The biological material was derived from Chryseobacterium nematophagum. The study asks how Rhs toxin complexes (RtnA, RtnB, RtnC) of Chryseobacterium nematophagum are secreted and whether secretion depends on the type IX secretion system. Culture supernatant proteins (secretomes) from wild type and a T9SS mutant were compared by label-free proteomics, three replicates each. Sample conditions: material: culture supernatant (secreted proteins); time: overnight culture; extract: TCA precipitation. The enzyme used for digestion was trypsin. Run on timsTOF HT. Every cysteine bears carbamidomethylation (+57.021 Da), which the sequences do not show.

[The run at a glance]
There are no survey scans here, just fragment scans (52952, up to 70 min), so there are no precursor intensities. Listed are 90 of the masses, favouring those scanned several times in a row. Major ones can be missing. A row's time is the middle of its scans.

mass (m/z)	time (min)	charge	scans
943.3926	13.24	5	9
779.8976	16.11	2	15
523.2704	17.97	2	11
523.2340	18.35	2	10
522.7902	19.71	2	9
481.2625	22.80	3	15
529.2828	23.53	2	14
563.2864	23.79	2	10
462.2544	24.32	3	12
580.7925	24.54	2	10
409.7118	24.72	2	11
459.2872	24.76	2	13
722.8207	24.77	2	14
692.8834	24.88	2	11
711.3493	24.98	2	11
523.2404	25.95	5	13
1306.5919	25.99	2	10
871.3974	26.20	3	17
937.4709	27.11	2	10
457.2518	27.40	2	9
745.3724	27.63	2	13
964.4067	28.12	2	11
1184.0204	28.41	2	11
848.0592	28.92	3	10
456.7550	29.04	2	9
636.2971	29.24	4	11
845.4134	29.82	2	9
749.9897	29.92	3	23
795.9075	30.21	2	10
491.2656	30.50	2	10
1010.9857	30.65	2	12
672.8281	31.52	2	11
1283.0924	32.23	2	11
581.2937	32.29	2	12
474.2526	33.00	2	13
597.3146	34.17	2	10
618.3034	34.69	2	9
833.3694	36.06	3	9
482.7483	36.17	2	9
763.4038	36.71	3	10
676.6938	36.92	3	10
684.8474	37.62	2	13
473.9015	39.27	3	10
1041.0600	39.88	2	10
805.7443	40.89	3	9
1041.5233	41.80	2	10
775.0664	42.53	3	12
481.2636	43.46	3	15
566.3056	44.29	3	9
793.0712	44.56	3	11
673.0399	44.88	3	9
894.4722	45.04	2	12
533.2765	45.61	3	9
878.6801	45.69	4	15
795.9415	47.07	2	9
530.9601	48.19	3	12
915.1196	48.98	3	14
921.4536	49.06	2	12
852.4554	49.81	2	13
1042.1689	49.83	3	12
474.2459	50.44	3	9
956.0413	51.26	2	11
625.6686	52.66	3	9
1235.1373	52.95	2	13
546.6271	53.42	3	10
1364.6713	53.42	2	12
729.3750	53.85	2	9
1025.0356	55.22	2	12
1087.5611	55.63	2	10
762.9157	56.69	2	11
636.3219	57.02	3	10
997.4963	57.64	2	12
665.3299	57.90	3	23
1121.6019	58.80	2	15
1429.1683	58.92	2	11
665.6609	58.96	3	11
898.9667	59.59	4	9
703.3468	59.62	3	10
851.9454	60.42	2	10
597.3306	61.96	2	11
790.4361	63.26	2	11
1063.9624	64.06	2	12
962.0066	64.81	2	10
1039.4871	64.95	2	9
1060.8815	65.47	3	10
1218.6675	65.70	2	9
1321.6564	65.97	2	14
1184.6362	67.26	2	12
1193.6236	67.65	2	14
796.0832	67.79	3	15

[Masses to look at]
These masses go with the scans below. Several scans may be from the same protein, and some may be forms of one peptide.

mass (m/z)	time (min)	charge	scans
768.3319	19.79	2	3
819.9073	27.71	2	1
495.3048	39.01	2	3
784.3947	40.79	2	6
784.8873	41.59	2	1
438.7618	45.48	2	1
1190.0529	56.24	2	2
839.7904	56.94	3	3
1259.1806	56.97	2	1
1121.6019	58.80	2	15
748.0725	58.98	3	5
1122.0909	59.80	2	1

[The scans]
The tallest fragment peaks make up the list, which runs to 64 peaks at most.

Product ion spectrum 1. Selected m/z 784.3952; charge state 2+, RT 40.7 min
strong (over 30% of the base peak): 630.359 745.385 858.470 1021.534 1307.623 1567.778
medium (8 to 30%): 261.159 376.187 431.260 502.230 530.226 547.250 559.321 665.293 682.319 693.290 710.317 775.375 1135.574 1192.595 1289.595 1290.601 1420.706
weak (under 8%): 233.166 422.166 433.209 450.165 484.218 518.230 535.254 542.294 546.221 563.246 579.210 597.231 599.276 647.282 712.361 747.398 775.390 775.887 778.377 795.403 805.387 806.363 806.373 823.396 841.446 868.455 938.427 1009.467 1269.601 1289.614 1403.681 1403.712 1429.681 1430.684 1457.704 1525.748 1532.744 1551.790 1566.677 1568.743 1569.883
Peaks accounted for:
  431.26 y4
  559.32 y5
  630.36 y6
  745.39 y7
  858.47 y8
  1021.53 y9
  1135.57 y10
  1192.60 y11
  1307.62 y12
  1420.71 y13
  261.16 b2
  376.19 b3
  433.21 b4
  547.25 b5
  710.32 b6
  823.40 b7
  938.43 b8
  1009.47 b9
  542.29 y5-17
  841.45 y8-17
  1289.61 y12-18
  1290.60 y12-17
  530.23 b5-17
  693.29 b6-17
  805.39 b7-18
  806.37 b7-17
  233.17 a2
  682.32 a6
  795.40 a7
  775.39 precursor-18^2
  775.89 precursor-17^2
  1567.78 precursor
  450.17 int(DGNY)
What it could be:
* FLDGNYLDAQGNIK, probability 0.99

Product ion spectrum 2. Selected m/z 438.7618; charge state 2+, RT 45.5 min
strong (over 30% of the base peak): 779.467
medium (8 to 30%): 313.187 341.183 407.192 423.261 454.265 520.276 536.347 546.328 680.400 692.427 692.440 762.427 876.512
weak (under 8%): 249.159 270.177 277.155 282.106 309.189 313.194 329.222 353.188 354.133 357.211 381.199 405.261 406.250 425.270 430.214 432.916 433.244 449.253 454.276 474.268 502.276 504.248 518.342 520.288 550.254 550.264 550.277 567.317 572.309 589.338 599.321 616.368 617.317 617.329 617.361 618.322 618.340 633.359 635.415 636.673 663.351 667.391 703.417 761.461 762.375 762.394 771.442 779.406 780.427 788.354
Peaks accounted for:
  423.26 y3
  536.35 y4
  635.42 y5
  692.44 y6
  779.47 y7
  341.18 b4
  454.27 b5
  617.33 b6
  761.46 y7-18
  599.32 b6-18
  313.19 a4
  589.34 a6
  249.16 int(IY-28)
  277.16 int(IY)
  433.24 int(GVIY)
What it could be:
* PSGVIYIK, probability 0.99

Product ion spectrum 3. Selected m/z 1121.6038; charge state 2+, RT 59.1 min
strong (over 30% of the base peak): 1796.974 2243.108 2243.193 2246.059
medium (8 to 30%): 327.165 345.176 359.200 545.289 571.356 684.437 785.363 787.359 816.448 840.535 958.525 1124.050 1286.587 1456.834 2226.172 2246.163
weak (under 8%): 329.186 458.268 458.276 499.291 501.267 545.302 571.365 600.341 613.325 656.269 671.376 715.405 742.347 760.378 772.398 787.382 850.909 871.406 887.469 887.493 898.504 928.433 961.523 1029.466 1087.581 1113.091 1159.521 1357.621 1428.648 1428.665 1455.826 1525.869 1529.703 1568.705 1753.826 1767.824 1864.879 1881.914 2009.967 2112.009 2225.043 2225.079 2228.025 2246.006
Peaks accounted for:
  359.20 y3
  458.27 y4
  571.36 y5
  684.44 y6
  840.54 y8
  1455.83 y13
  898.50 y17^2
  787.36 b8
  671.38 y12-17^2
  1029.47 b10-18
  1113.09 precursor-17^2
What it could be:
* AFN[Deamidated]LPN[Deamidated]GAPYNLQGVIIVPSR, probability 0.65

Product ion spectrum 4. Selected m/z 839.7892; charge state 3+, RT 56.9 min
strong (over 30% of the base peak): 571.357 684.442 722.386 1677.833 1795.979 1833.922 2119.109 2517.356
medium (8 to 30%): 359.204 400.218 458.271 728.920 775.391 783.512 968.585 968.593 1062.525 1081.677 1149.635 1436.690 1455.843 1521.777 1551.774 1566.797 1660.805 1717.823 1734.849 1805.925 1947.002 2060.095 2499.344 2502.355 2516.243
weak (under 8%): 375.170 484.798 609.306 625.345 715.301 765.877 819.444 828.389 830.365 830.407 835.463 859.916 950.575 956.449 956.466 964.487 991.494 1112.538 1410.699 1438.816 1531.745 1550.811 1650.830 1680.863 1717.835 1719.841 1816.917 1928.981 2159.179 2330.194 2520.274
Peaks accounted for:
  359.20 y3
  458.27 y4
  571.36 y5
  684.44 y6
  783.51 y7
  968.59 y9
  484.80 y9^2
  1081.68 y10
  1455.84 y13
  1795.98 y17
  609.31 b5
  722.39 b6
  819.44 b7
  991.49 b9
  1062.53 b10
  1436.69 b13
  775.39 b14^2
  1677.83 b15
  1734.85 b16
  1833.92 b17
  1947.00 b18
  2060.10 b19
  2159.18 b20
  950.58 y9-18
  1438.82 y13-17
  1531.75 b14-18
  1660.81 b15-17
  830.41 b15-18^2
  1717.82 b16-17
  1816.92 b17-17
  1928.98 b18-18
  1805.93 a17
  2517.36 precursor
  375.17 int(PYN)
What it could be:
* FKAFN[Deamidated]LPN[Deamidated]GAPYNLQGVIIVPSR, probability 0.90

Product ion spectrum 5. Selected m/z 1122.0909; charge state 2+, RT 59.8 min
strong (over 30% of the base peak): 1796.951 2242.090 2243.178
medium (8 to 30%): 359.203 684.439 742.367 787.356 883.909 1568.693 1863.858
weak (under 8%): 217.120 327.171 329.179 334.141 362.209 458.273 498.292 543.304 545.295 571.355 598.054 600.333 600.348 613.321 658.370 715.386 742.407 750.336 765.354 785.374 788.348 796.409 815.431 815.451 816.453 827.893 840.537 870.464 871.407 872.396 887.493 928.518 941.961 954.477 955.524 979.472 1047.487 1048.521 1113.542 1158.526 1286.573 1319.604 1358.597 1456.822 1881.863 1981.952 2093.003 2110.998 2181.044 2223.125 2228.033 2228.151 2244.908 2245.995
Peaks accounted for:
  359.20 y3
  458.27 y4
  571.36 y5
  684.44 y6
  840.54 y8
  1456.82 y13
  1796.95 y17
  955.52 y18^2
  334.14 b3
  787.36 b8
  1047.49 b10
  2243.18 precursor
What it could be:
* AFDLPN[Deamidated]GAPYNLQ[Deamidated]GVIIVPSR, probability 0.60
* AFDLPN[Deamidated]GAPYN[Deamidated]LQGVIIVPSR, probability 0.25

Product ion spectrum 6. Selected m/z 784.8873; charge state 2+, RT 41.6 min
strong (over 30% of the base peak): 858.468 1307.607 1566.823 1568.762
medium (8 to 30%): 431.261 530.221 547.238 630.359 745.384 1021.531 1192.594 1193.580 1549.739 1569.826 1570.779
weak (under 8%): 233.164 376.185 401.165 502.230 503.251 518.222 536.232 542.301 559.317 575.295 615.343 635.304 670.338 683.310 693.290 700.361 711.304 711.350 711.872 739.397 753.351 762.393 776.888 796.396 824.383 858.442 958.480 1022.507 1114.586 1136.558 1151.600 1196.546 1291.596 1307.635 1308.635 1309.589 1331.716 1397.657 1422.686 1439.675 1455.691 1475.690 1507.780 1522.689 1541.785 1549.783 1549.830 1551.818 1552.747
Relative to scan 1, this peptide measures about 0.98 Da heavier. Recurring here: that scan's b3, y4, y5, y6, y7, y8 and y9. Moved by the same mass: that scan's b6 to 711.30, b7 to 824.38, y10 to 1136.56, y11 to 1193.58.
Peaks accounted for:
  431.26 y4
  559.32 y5
  630.36 y6
  745.38 y7
  858.47 y8
  1021.53 y9
  1136.56 y10
  1193.58 y11
  711.35 y13^2
  376.19 b3
  711.30 b6
  824.38 b7
  530.22 b5-18
  693.29 b6-18
  233.16 a2
  1568.76 precursor
  401.17 int(LDGN[Deamidated])
What it could be:
* FLDGN[Deamidated]YLDAQGNIK, probability 0.99

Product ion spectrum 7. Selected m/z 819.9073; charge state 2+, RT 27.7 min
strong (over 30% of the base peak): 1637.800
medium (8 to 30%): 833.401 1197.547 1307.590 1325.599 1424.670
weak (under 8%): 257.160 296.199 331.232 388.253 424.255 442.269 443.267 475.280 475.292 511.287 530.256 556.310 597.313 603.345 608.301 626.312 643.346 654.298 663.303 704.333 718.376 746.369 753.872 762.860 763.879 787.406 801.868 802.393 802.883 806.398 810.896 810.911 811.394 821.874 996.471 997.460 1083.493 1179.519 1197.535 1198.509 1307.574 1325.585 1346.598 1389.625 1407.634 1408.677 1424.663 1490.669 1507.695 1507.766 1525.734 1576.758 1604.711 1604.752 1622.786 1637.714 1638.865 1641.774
Peaks accounted for:
  388.25 y3
  475.29 y4
  603.35 y5
  718.38 y6
  833.40 y7
  996.47 y8
  1083.49 y9
  1197.54 y10
  1325.60 y11
  663.30 y11^2
  1424.66 y12
  1525.73 y13
  442.27 b4
  556.31 b5
  643.35 b6
  806.40 b7
  257.16 y2-18
  1179.52 y10-18
  1307.59 y11-18
  654.30 y11-18^2
  1407.63 y12-17
  704.33 y12-17^2
  1507.70 y13-18
  296.20 b3-18
  424.26 b4-18
  626.31 b6-17
  1346.60 b12-18
  810.90 precursor-18^2
  811.39 precursor-17^2
What it could be:
* ITVQNSYDDQSIQK, probability 0.99

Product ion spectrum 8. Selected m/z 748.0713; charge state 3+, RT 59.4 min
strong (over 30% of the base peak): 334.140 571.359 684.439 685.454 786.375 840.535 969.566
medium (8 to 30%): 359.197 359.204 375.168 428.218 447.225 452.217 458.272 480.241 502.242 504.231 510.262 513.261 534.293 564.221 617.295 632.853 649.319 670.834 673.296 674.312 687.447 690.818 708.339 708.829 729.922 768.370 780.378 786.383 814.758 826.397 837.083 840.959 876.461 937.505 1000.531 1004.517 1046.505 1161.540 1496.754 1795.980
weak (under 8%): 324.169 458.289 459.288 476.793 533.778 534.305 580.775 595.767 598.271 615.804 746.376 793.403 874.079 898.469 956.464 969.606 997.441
Compared with scan 4, the neutral mass is about 275.15 Da lighter. The peaks in common include scan 4's y3, y4, y5, y6 and y17. Moved by the same mass: that scan's b6 to 447.23 (b4 here).
Peaks accounted for:
  359.20 y3
  458.27 y4
  571.36 y5
  684.44 y6
  840.54 y8
  969.57 y9
  1795.98 y17
  334.14 b3
  447.23 b4
  786.38 b8
  1046.51 b10
  840.96 y16-18^2
  768.37 b8-18
  375.17 int(PYN)
  617.30 int(PYNLQ[Deamidated])
  674.31 int(PYNLQ[Deamidated]G)
What it could be:
* AFN[Deamidated]LPNGAPYNLQ[Deamidated]GVIIVPSR, probability 0.95

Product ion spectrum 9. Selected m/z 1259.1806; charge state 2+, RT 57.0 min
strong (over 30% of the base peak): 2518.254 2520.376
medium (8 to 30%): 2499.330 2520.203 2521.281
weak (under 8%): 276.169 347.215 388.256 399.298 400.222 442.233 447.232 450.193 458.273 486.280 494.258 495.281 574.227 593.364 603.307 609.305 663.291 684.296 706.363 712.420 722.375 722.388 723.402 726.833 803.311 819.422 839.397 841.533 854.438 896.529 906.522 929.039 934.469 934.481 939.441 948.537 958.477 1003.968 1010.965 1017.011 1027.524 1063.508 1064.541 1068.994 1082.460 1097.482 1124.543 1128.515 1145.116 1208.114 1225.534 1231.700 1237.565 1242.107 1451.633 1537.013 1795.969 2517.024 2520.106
Peaks accounted for:
  458.27 y4
  1795.97 y17
  276.17 b2
  609.31 b5
  722.39 b6
  934.47 b8
What it could be:
* FKAFN[Deamidated]LPN[Deamidated]GAPYNLQGVIIVPSR, probability 0.50

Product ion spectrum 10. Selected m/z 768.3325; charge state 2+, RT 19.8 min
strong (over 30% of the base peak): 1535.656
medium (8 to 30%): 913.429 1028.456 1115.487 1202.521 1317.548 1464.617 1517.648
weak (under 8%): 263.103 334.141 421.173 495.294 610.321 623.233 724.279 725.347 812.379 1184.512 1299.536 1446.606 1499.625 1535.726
Peaks accounted for:
  495.29 y4
  610.32 y5
  725.35 y6
  812.38 y7
  913.43 y8
  1028.46 y9
  1115.49 y10
  1202.52 y11
  1317.55 y12
  1464.62 y13
  334.14 b3
  421.17 b4
  623.23 b6
  724.28 b7
  1184.51 y11-18
  1299.54 y12-18
  1446.61 y13-18
  1535.66 precursor
  263.10 int(FD)
What it could be:
* AFDSSDTSDDGYKK, probability 0.99

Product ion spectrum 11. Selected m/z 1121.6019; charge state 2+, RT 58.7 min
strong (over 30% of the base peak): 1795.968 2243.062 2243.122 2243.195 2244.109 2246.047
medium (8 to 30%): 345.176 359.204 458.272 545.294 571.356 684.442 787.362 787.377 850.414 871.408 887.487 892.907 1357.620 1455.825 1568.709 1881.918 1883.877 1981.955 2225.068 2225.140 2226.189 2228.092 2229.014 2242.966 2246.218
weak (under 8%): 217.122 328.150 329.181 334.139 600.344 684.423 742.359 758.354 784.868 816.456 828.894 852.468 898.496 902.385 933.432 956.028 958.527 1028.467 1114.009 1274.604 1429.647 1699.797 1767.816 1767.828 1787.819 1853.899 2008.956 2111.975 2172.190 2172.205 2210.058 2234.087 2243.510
The same neutral mass as scan 8, in a different charge state. A modification may sit on another residue here, which would move the fragments between the two sites. Shared peaks include that scan's b3, y3, y4, y5, y6 and y17.
Peaks accounted for:
  359.20 y3
  458.27 y4
  571.36 y5
  684.44 y6
  1455.83 y13
  1795.97 y17
  898.50 y17^2
  334.14 b3
  787.36 b8
  1274.60 b12
What it could be:
* AFN[Deamidated]LPN[Deamidated]GAPYNLQGVIIVPSR, probability 0.85

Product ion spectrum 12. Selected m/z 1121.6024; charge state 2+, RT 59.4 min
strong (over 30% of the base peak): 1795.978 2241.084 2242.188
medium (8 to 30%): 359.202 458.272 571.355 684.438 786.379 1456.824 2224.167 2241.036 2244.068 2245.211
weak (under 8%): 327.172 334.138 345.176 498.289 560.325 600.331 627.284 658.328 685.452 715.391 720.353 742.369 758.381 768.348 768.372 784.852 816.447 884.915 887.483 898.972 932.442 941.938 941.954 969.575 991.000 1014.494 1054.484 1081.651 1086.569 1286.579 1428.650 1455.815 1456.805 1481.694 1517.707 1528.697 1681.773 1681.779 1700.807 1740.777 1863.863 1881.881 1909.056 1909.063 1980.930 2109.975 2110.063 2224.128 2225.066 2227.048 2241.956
The same precursor as scan 11. A modification may sit on another residue here, which would move the fragments between the two sites. Recurring here: that scan's b3, y3, y4, y5, y6 and y17.
Peaks accounted for:
  359.20 y3
  458.27 y4
  571.36 y5
  684.44 y6
  969.58 y9
  1456.82 y13
  1795.98 y17
  1909.06 y18
  334.14 b3
  658.33 b6
  786.38 b8
  768.37 b8-18
  758.38 a8
  2242.19 precursor
What it could be:
* AFN[Deamidated]LPNGAPYNLQ[Deamidated]GVIIVPSR, probability 0.85

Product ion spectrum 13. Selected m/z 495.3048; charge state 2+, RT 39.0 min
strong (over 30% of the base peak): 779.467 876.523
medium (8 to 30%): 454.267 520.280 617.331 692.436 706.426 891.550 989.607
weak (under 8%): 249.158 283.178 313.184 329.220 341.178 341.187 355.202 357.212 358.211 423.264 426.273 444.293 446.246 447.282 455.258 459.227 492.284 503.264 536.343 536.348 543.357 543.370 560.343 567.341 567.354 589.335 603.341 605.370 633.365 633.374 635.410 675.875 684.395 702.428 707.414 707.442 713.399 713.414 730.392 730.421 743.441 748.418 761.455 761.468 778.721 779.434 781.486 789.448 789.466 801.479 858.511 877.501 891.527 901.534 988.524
Relative to scan 2, the neutral mass is about 113.09 Da heavier. Shared peaks include scan 2's y3, y4, y5, y6 and y7. Moved by the same mass: scan 2's b4 to 454.27 (b5 here), b5 to 567.35 (b6 here), b6 to 730.42 (b7 here).
Peaks accounted for:
  423.26 y3
  536.34 y4
  635.41 y5
  692.44 y6
  779.47 y7
  876.52 y8
  355.20 b4
  454.27 b5
  567.35 b6
  730.42 b7
  761.46 y7-18
  858.51 y8-18
  426.27 a5
  989.61 precursor
  357.21 int(SGVI)
  617.33 int(PSGVIY)
What it could be:
* LPSGVIYIK, probability 0.99

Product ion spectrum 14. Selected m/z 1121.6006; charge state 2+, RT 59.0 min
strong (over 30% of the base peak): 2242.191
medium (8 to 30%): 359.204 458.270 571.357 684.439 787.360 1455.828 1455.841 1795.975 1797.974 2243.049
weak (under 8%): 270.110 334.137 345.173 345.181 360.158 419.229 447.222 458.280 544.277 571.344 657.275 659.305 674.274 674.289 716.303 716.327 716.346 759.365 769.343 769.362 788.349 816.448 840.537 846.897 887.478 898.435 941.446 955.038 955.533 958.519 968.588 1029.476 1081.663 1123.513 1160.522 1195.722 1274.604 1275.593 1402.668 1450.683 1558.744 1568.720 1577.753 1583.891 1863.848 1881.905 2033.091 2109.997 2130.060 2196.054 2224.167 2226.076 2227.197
The same precursor as scan 11 and at about the same time. Shared peaks include that scan's b8, b12, y3, y4, y5, y6, y13 and y17.
Peaks accounted for:
  359.20 y3
  458.27 y4
  571.36 y5
  684.44 y6
  840.54 y8
  968.59 y9
  1081.66 y10
  1195.72 y11
  1455.83 y13
  1583.89 y15
  1795.98 y17
  955.04 y18^2
  334.14 b3
  447.22 b4
  544.28 b5
  659.31 b6
  716.33 b7
  787.36 b8
  1274.60 b12
  1402.67 b13
  1558.74 b15
  769.34 b8-18
  1029.48 b10-18
  419.23 a4
  759.37 a8
  2242.19 precursor
  270.11 int(PN[Deamidated]G)
  955.53 y18^2 iso1
What it could be:
* AFN[Deamidated]LPN[Deamidated]GAPYNLQGVIIVPSR, probability 0.95

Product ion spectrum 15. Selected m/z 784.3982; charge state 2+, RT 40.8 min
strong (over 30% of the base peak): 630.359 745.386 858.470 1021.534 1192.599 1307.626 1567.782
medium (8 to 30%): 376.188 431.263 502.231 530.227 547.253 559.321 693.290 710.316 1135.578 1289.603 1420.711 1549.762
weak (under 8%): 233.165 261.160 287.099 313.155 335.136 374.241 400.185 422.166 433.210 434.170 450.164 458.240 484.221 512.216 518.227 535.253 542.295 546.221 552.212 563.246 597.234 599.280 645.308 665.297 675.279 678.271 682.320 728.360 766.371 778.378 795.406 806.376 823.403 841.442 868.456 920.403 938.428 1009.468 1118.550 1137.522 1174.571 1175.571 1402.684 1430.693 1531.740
The same precursor as scan 1 and at about the same time. Shared peaks include scan 1's y6, y7, y8, y9, y10, y11, y12 and y13.
Peaks accounted for:
  374.24 y3
  431.26 y4
  559.32 y5
  630.36 y6
  745.39 y7
  858.47 y8
  1021.53 y9
  1135.58 y10
  1192.60 y11
  1307.63 y12
  1420.71 y13
  261.16 b2
  376.19 b3
  433.21 b4
  547.25 b5
  710.32 b6
  823.40 b7
  938.43 b8
  1009.47 b9
  1137.52 b10
  542.30 y5-17
  728.36 y7-17
  841.44 y8-17
  1118.55 y10-17
  1175.57 y11-17
  645.31 y12-18^2
  530.23 b5-17
  693.29 b6-17
  806.38 b7-17
  233.17 a2
  682.32 a6
  795.41 a7
  1567.78 precursor
  287.10 int(DGN)
  335.14 int(GNY)
  400.19 int(LDGN)
  450.16 int(DGNY)
What it could be:
* FLDGNYLDAQGNIK, probability 0.99

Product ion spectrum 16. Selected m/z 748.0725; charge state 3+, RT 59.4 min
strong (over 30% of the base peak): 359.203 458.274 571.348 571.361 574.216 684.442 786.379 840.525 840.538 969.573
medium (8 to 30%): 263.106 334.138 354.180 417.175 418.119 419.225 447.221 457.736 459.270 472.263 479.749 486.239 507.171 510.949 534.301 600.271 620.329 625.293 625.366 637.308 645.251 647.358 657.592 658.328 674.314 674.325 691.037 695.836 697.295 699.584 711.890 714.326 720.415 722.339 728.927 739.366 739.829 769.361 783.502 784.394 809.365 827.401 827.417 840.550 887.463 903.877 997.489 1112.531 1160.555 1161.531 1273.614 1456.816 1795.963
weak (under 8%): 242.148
The same precursor as scan 8 and at about the same time. The peaks in common include scan 8's b8, y3, y4, y5, y6, y8, y9 and y17.
Peaks accounted for:
  359.20 y3
  458.27 y4
  571.36 y5
  684.44 y6
  783.50 y7
  840.53 y8
  969.57 y9
  1456.82 y13
  1795.96 y17
  334.14 b3
  447.22 b4
  658.33 b6
  786.38 b8
  1160.56 b11
  1273.61 b12
  769.36 b8-17
  674.31 int(PYNLQ[Deamidated]G)
What it could be:
* AFN[Deamidated]LPNGAPYNLQ[Deamidated]GVIIVPSR, probability 0.90

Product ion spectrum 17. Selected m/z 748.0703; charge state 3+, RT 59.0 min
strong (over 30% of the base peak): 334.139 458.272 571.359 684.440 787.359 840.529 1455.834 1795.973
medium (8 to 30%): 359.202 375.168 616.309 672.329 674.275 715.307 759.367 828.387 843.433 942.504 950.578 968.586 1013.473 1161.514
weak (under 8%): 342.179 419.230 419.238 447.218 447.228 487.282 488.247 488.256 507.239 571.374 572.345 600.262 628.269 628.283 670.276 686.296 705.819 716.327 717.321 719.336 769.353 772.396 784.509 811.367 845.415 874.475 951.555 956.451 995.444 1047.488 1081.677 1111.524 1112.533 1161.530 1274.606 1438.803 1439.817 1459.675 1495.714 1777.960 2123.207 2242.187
The same neutral mass as scan 11, at another charge and at about the same time. Recurring here: that scan's b8, b12, y3, y4, y5, y6, y13 and y17.
Peaks accounted for:
  359.20 y3
  458.27 y4
  571.36 y5
  684.44 y6
  840.53 y8
  968.59 y9
  1081.68 y10
  1455.83 y13
  1795.97 y17
  334.14 b3
  447.23 b4
  716.33 b7
  787.36 b8
  1047.49 b10
  1161.51 b11
  1274.61 b12
  1459.68 b14
  342.18 y3-17
  950.58 y9-18
  951.56 y9-17
  1438.80 y13-17
  1777.96 y17-18
  769.35 b8-18
  419.23 a4
  759.37 a8
  2242.19 precursor
  375.17 int(PYN)
  488.25 int(PYNL)
  616.31 int(PYNLQ)
  1439.82 y13-17 iso1
What it could be:
* AFN[Deamidated]LPN[Deamidated]GAPYNLQGVIIVPSR, probability 0.95

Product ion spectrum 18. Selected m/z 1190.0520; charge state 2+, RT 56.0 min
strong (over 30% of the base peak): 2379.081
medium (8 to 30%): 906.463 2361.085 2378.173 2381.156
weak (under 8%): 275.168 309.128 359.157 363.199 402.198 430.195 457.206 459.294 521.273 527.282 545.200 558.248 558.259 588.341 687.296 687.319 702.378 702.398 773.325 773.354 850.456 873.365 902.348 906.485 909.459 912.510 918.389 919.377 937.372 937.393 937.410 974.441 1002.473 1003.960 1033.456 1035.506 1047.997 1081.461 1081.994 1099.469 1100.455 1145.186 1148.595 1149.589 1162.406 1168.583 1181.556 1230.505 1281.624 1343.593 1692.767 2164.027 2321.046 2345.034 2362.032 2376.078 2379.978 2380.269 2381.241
Peaks accounted for:
  275.17 y2
  459.29 y4
  588.34 y5
  702.38 y6
  906.46 y8
  1035.51 y9
  1148.60 y10
  1692.77 y14
  359.16 b4
  430.20 b5
  558.25 b6
  773.35 b8
  1099.47 b10
  1230.51 b11
  1343.59 b12
  918.39 b9-18
  919.38 b9-17
  1081.46 b10-18
  402.20 a5
  1149.59 y10 iso1
What it could be:
* TDAAAQQSYYMIEGFNEALQK selected as M+1, probability 0.85

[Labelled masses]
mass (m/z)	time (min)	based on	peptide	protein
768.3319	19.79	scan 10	AFDSSDTSDDGYKK	Uncharacterized protein (A0A3M7LAF3)
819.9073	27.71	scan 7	ITVQNSYDDQSIQK	Uncharacterized protein (A0A3M7LAF3)
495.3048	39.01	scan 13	LPSGVIYIK	Uncharacterized protein (A0A3M7LAF3)
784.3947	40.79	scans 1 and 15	FLDGNYLDAQGNIK	Uncharacterized protein (A0A3M7LAF3)
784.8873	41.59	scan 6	FLDGN[Deamidated]YLDAQGNIK	Uncharacterized protein (A0A3M7LAF3)
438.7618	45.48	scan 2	PSGVIYIK	Uncharacterized protein (A0A3M7LAF3)
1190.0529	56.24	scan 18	TDAAAQQSYYMIEGFNEALQK selected as M+1	Uncharacterized protein (A0A3M7LAF3)
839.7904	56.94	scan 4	FKAFN[Deamidated]LPN[Deamidated]GAPYNLQGVIIVPSR	a variant or close relative of Uncharacterized protein (A0A3M7LAF3)
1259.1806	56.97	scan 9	FKAFN[Deamidated]LPN[Deamidated]GAPYNLQGVIIVPSR (only a guess)	a variant or close relative of Uncharacterized protein (A0A3M7LAF3), if the peptide is right
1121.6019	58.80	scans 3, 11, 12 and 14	AFN[Deamidated]LPN[Deamidated]GAPYNLQGVIIVPSR	a variant or close relative of Uncharacterized protein (A0A3M7LAF3)
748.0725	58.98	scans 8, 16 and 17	AFN[Deamidated]LPN[Deamidated]GAPYNLQGVIIVPSR	a variant or close relative of Uncharacterized protein (A0A3M7LAF3)
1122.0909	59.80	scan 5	AFDLPN[Deamidated]GAPYNLQ[Deamidated]GVIIVPSR (site uncertain)	Uncharacterized protein (A0A3M7LAF3)

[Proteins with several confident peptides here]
- Scans 1, 2, 4, 5, 6, 7, 8, 10, 11, 12, 13, 14, 15, 16, 17 and 18: 9 peptides of Uncharacterized protein (D1632_15750, A0A3M7LAF3) or of its close relatives. Scans 3 and 9 may belong here too.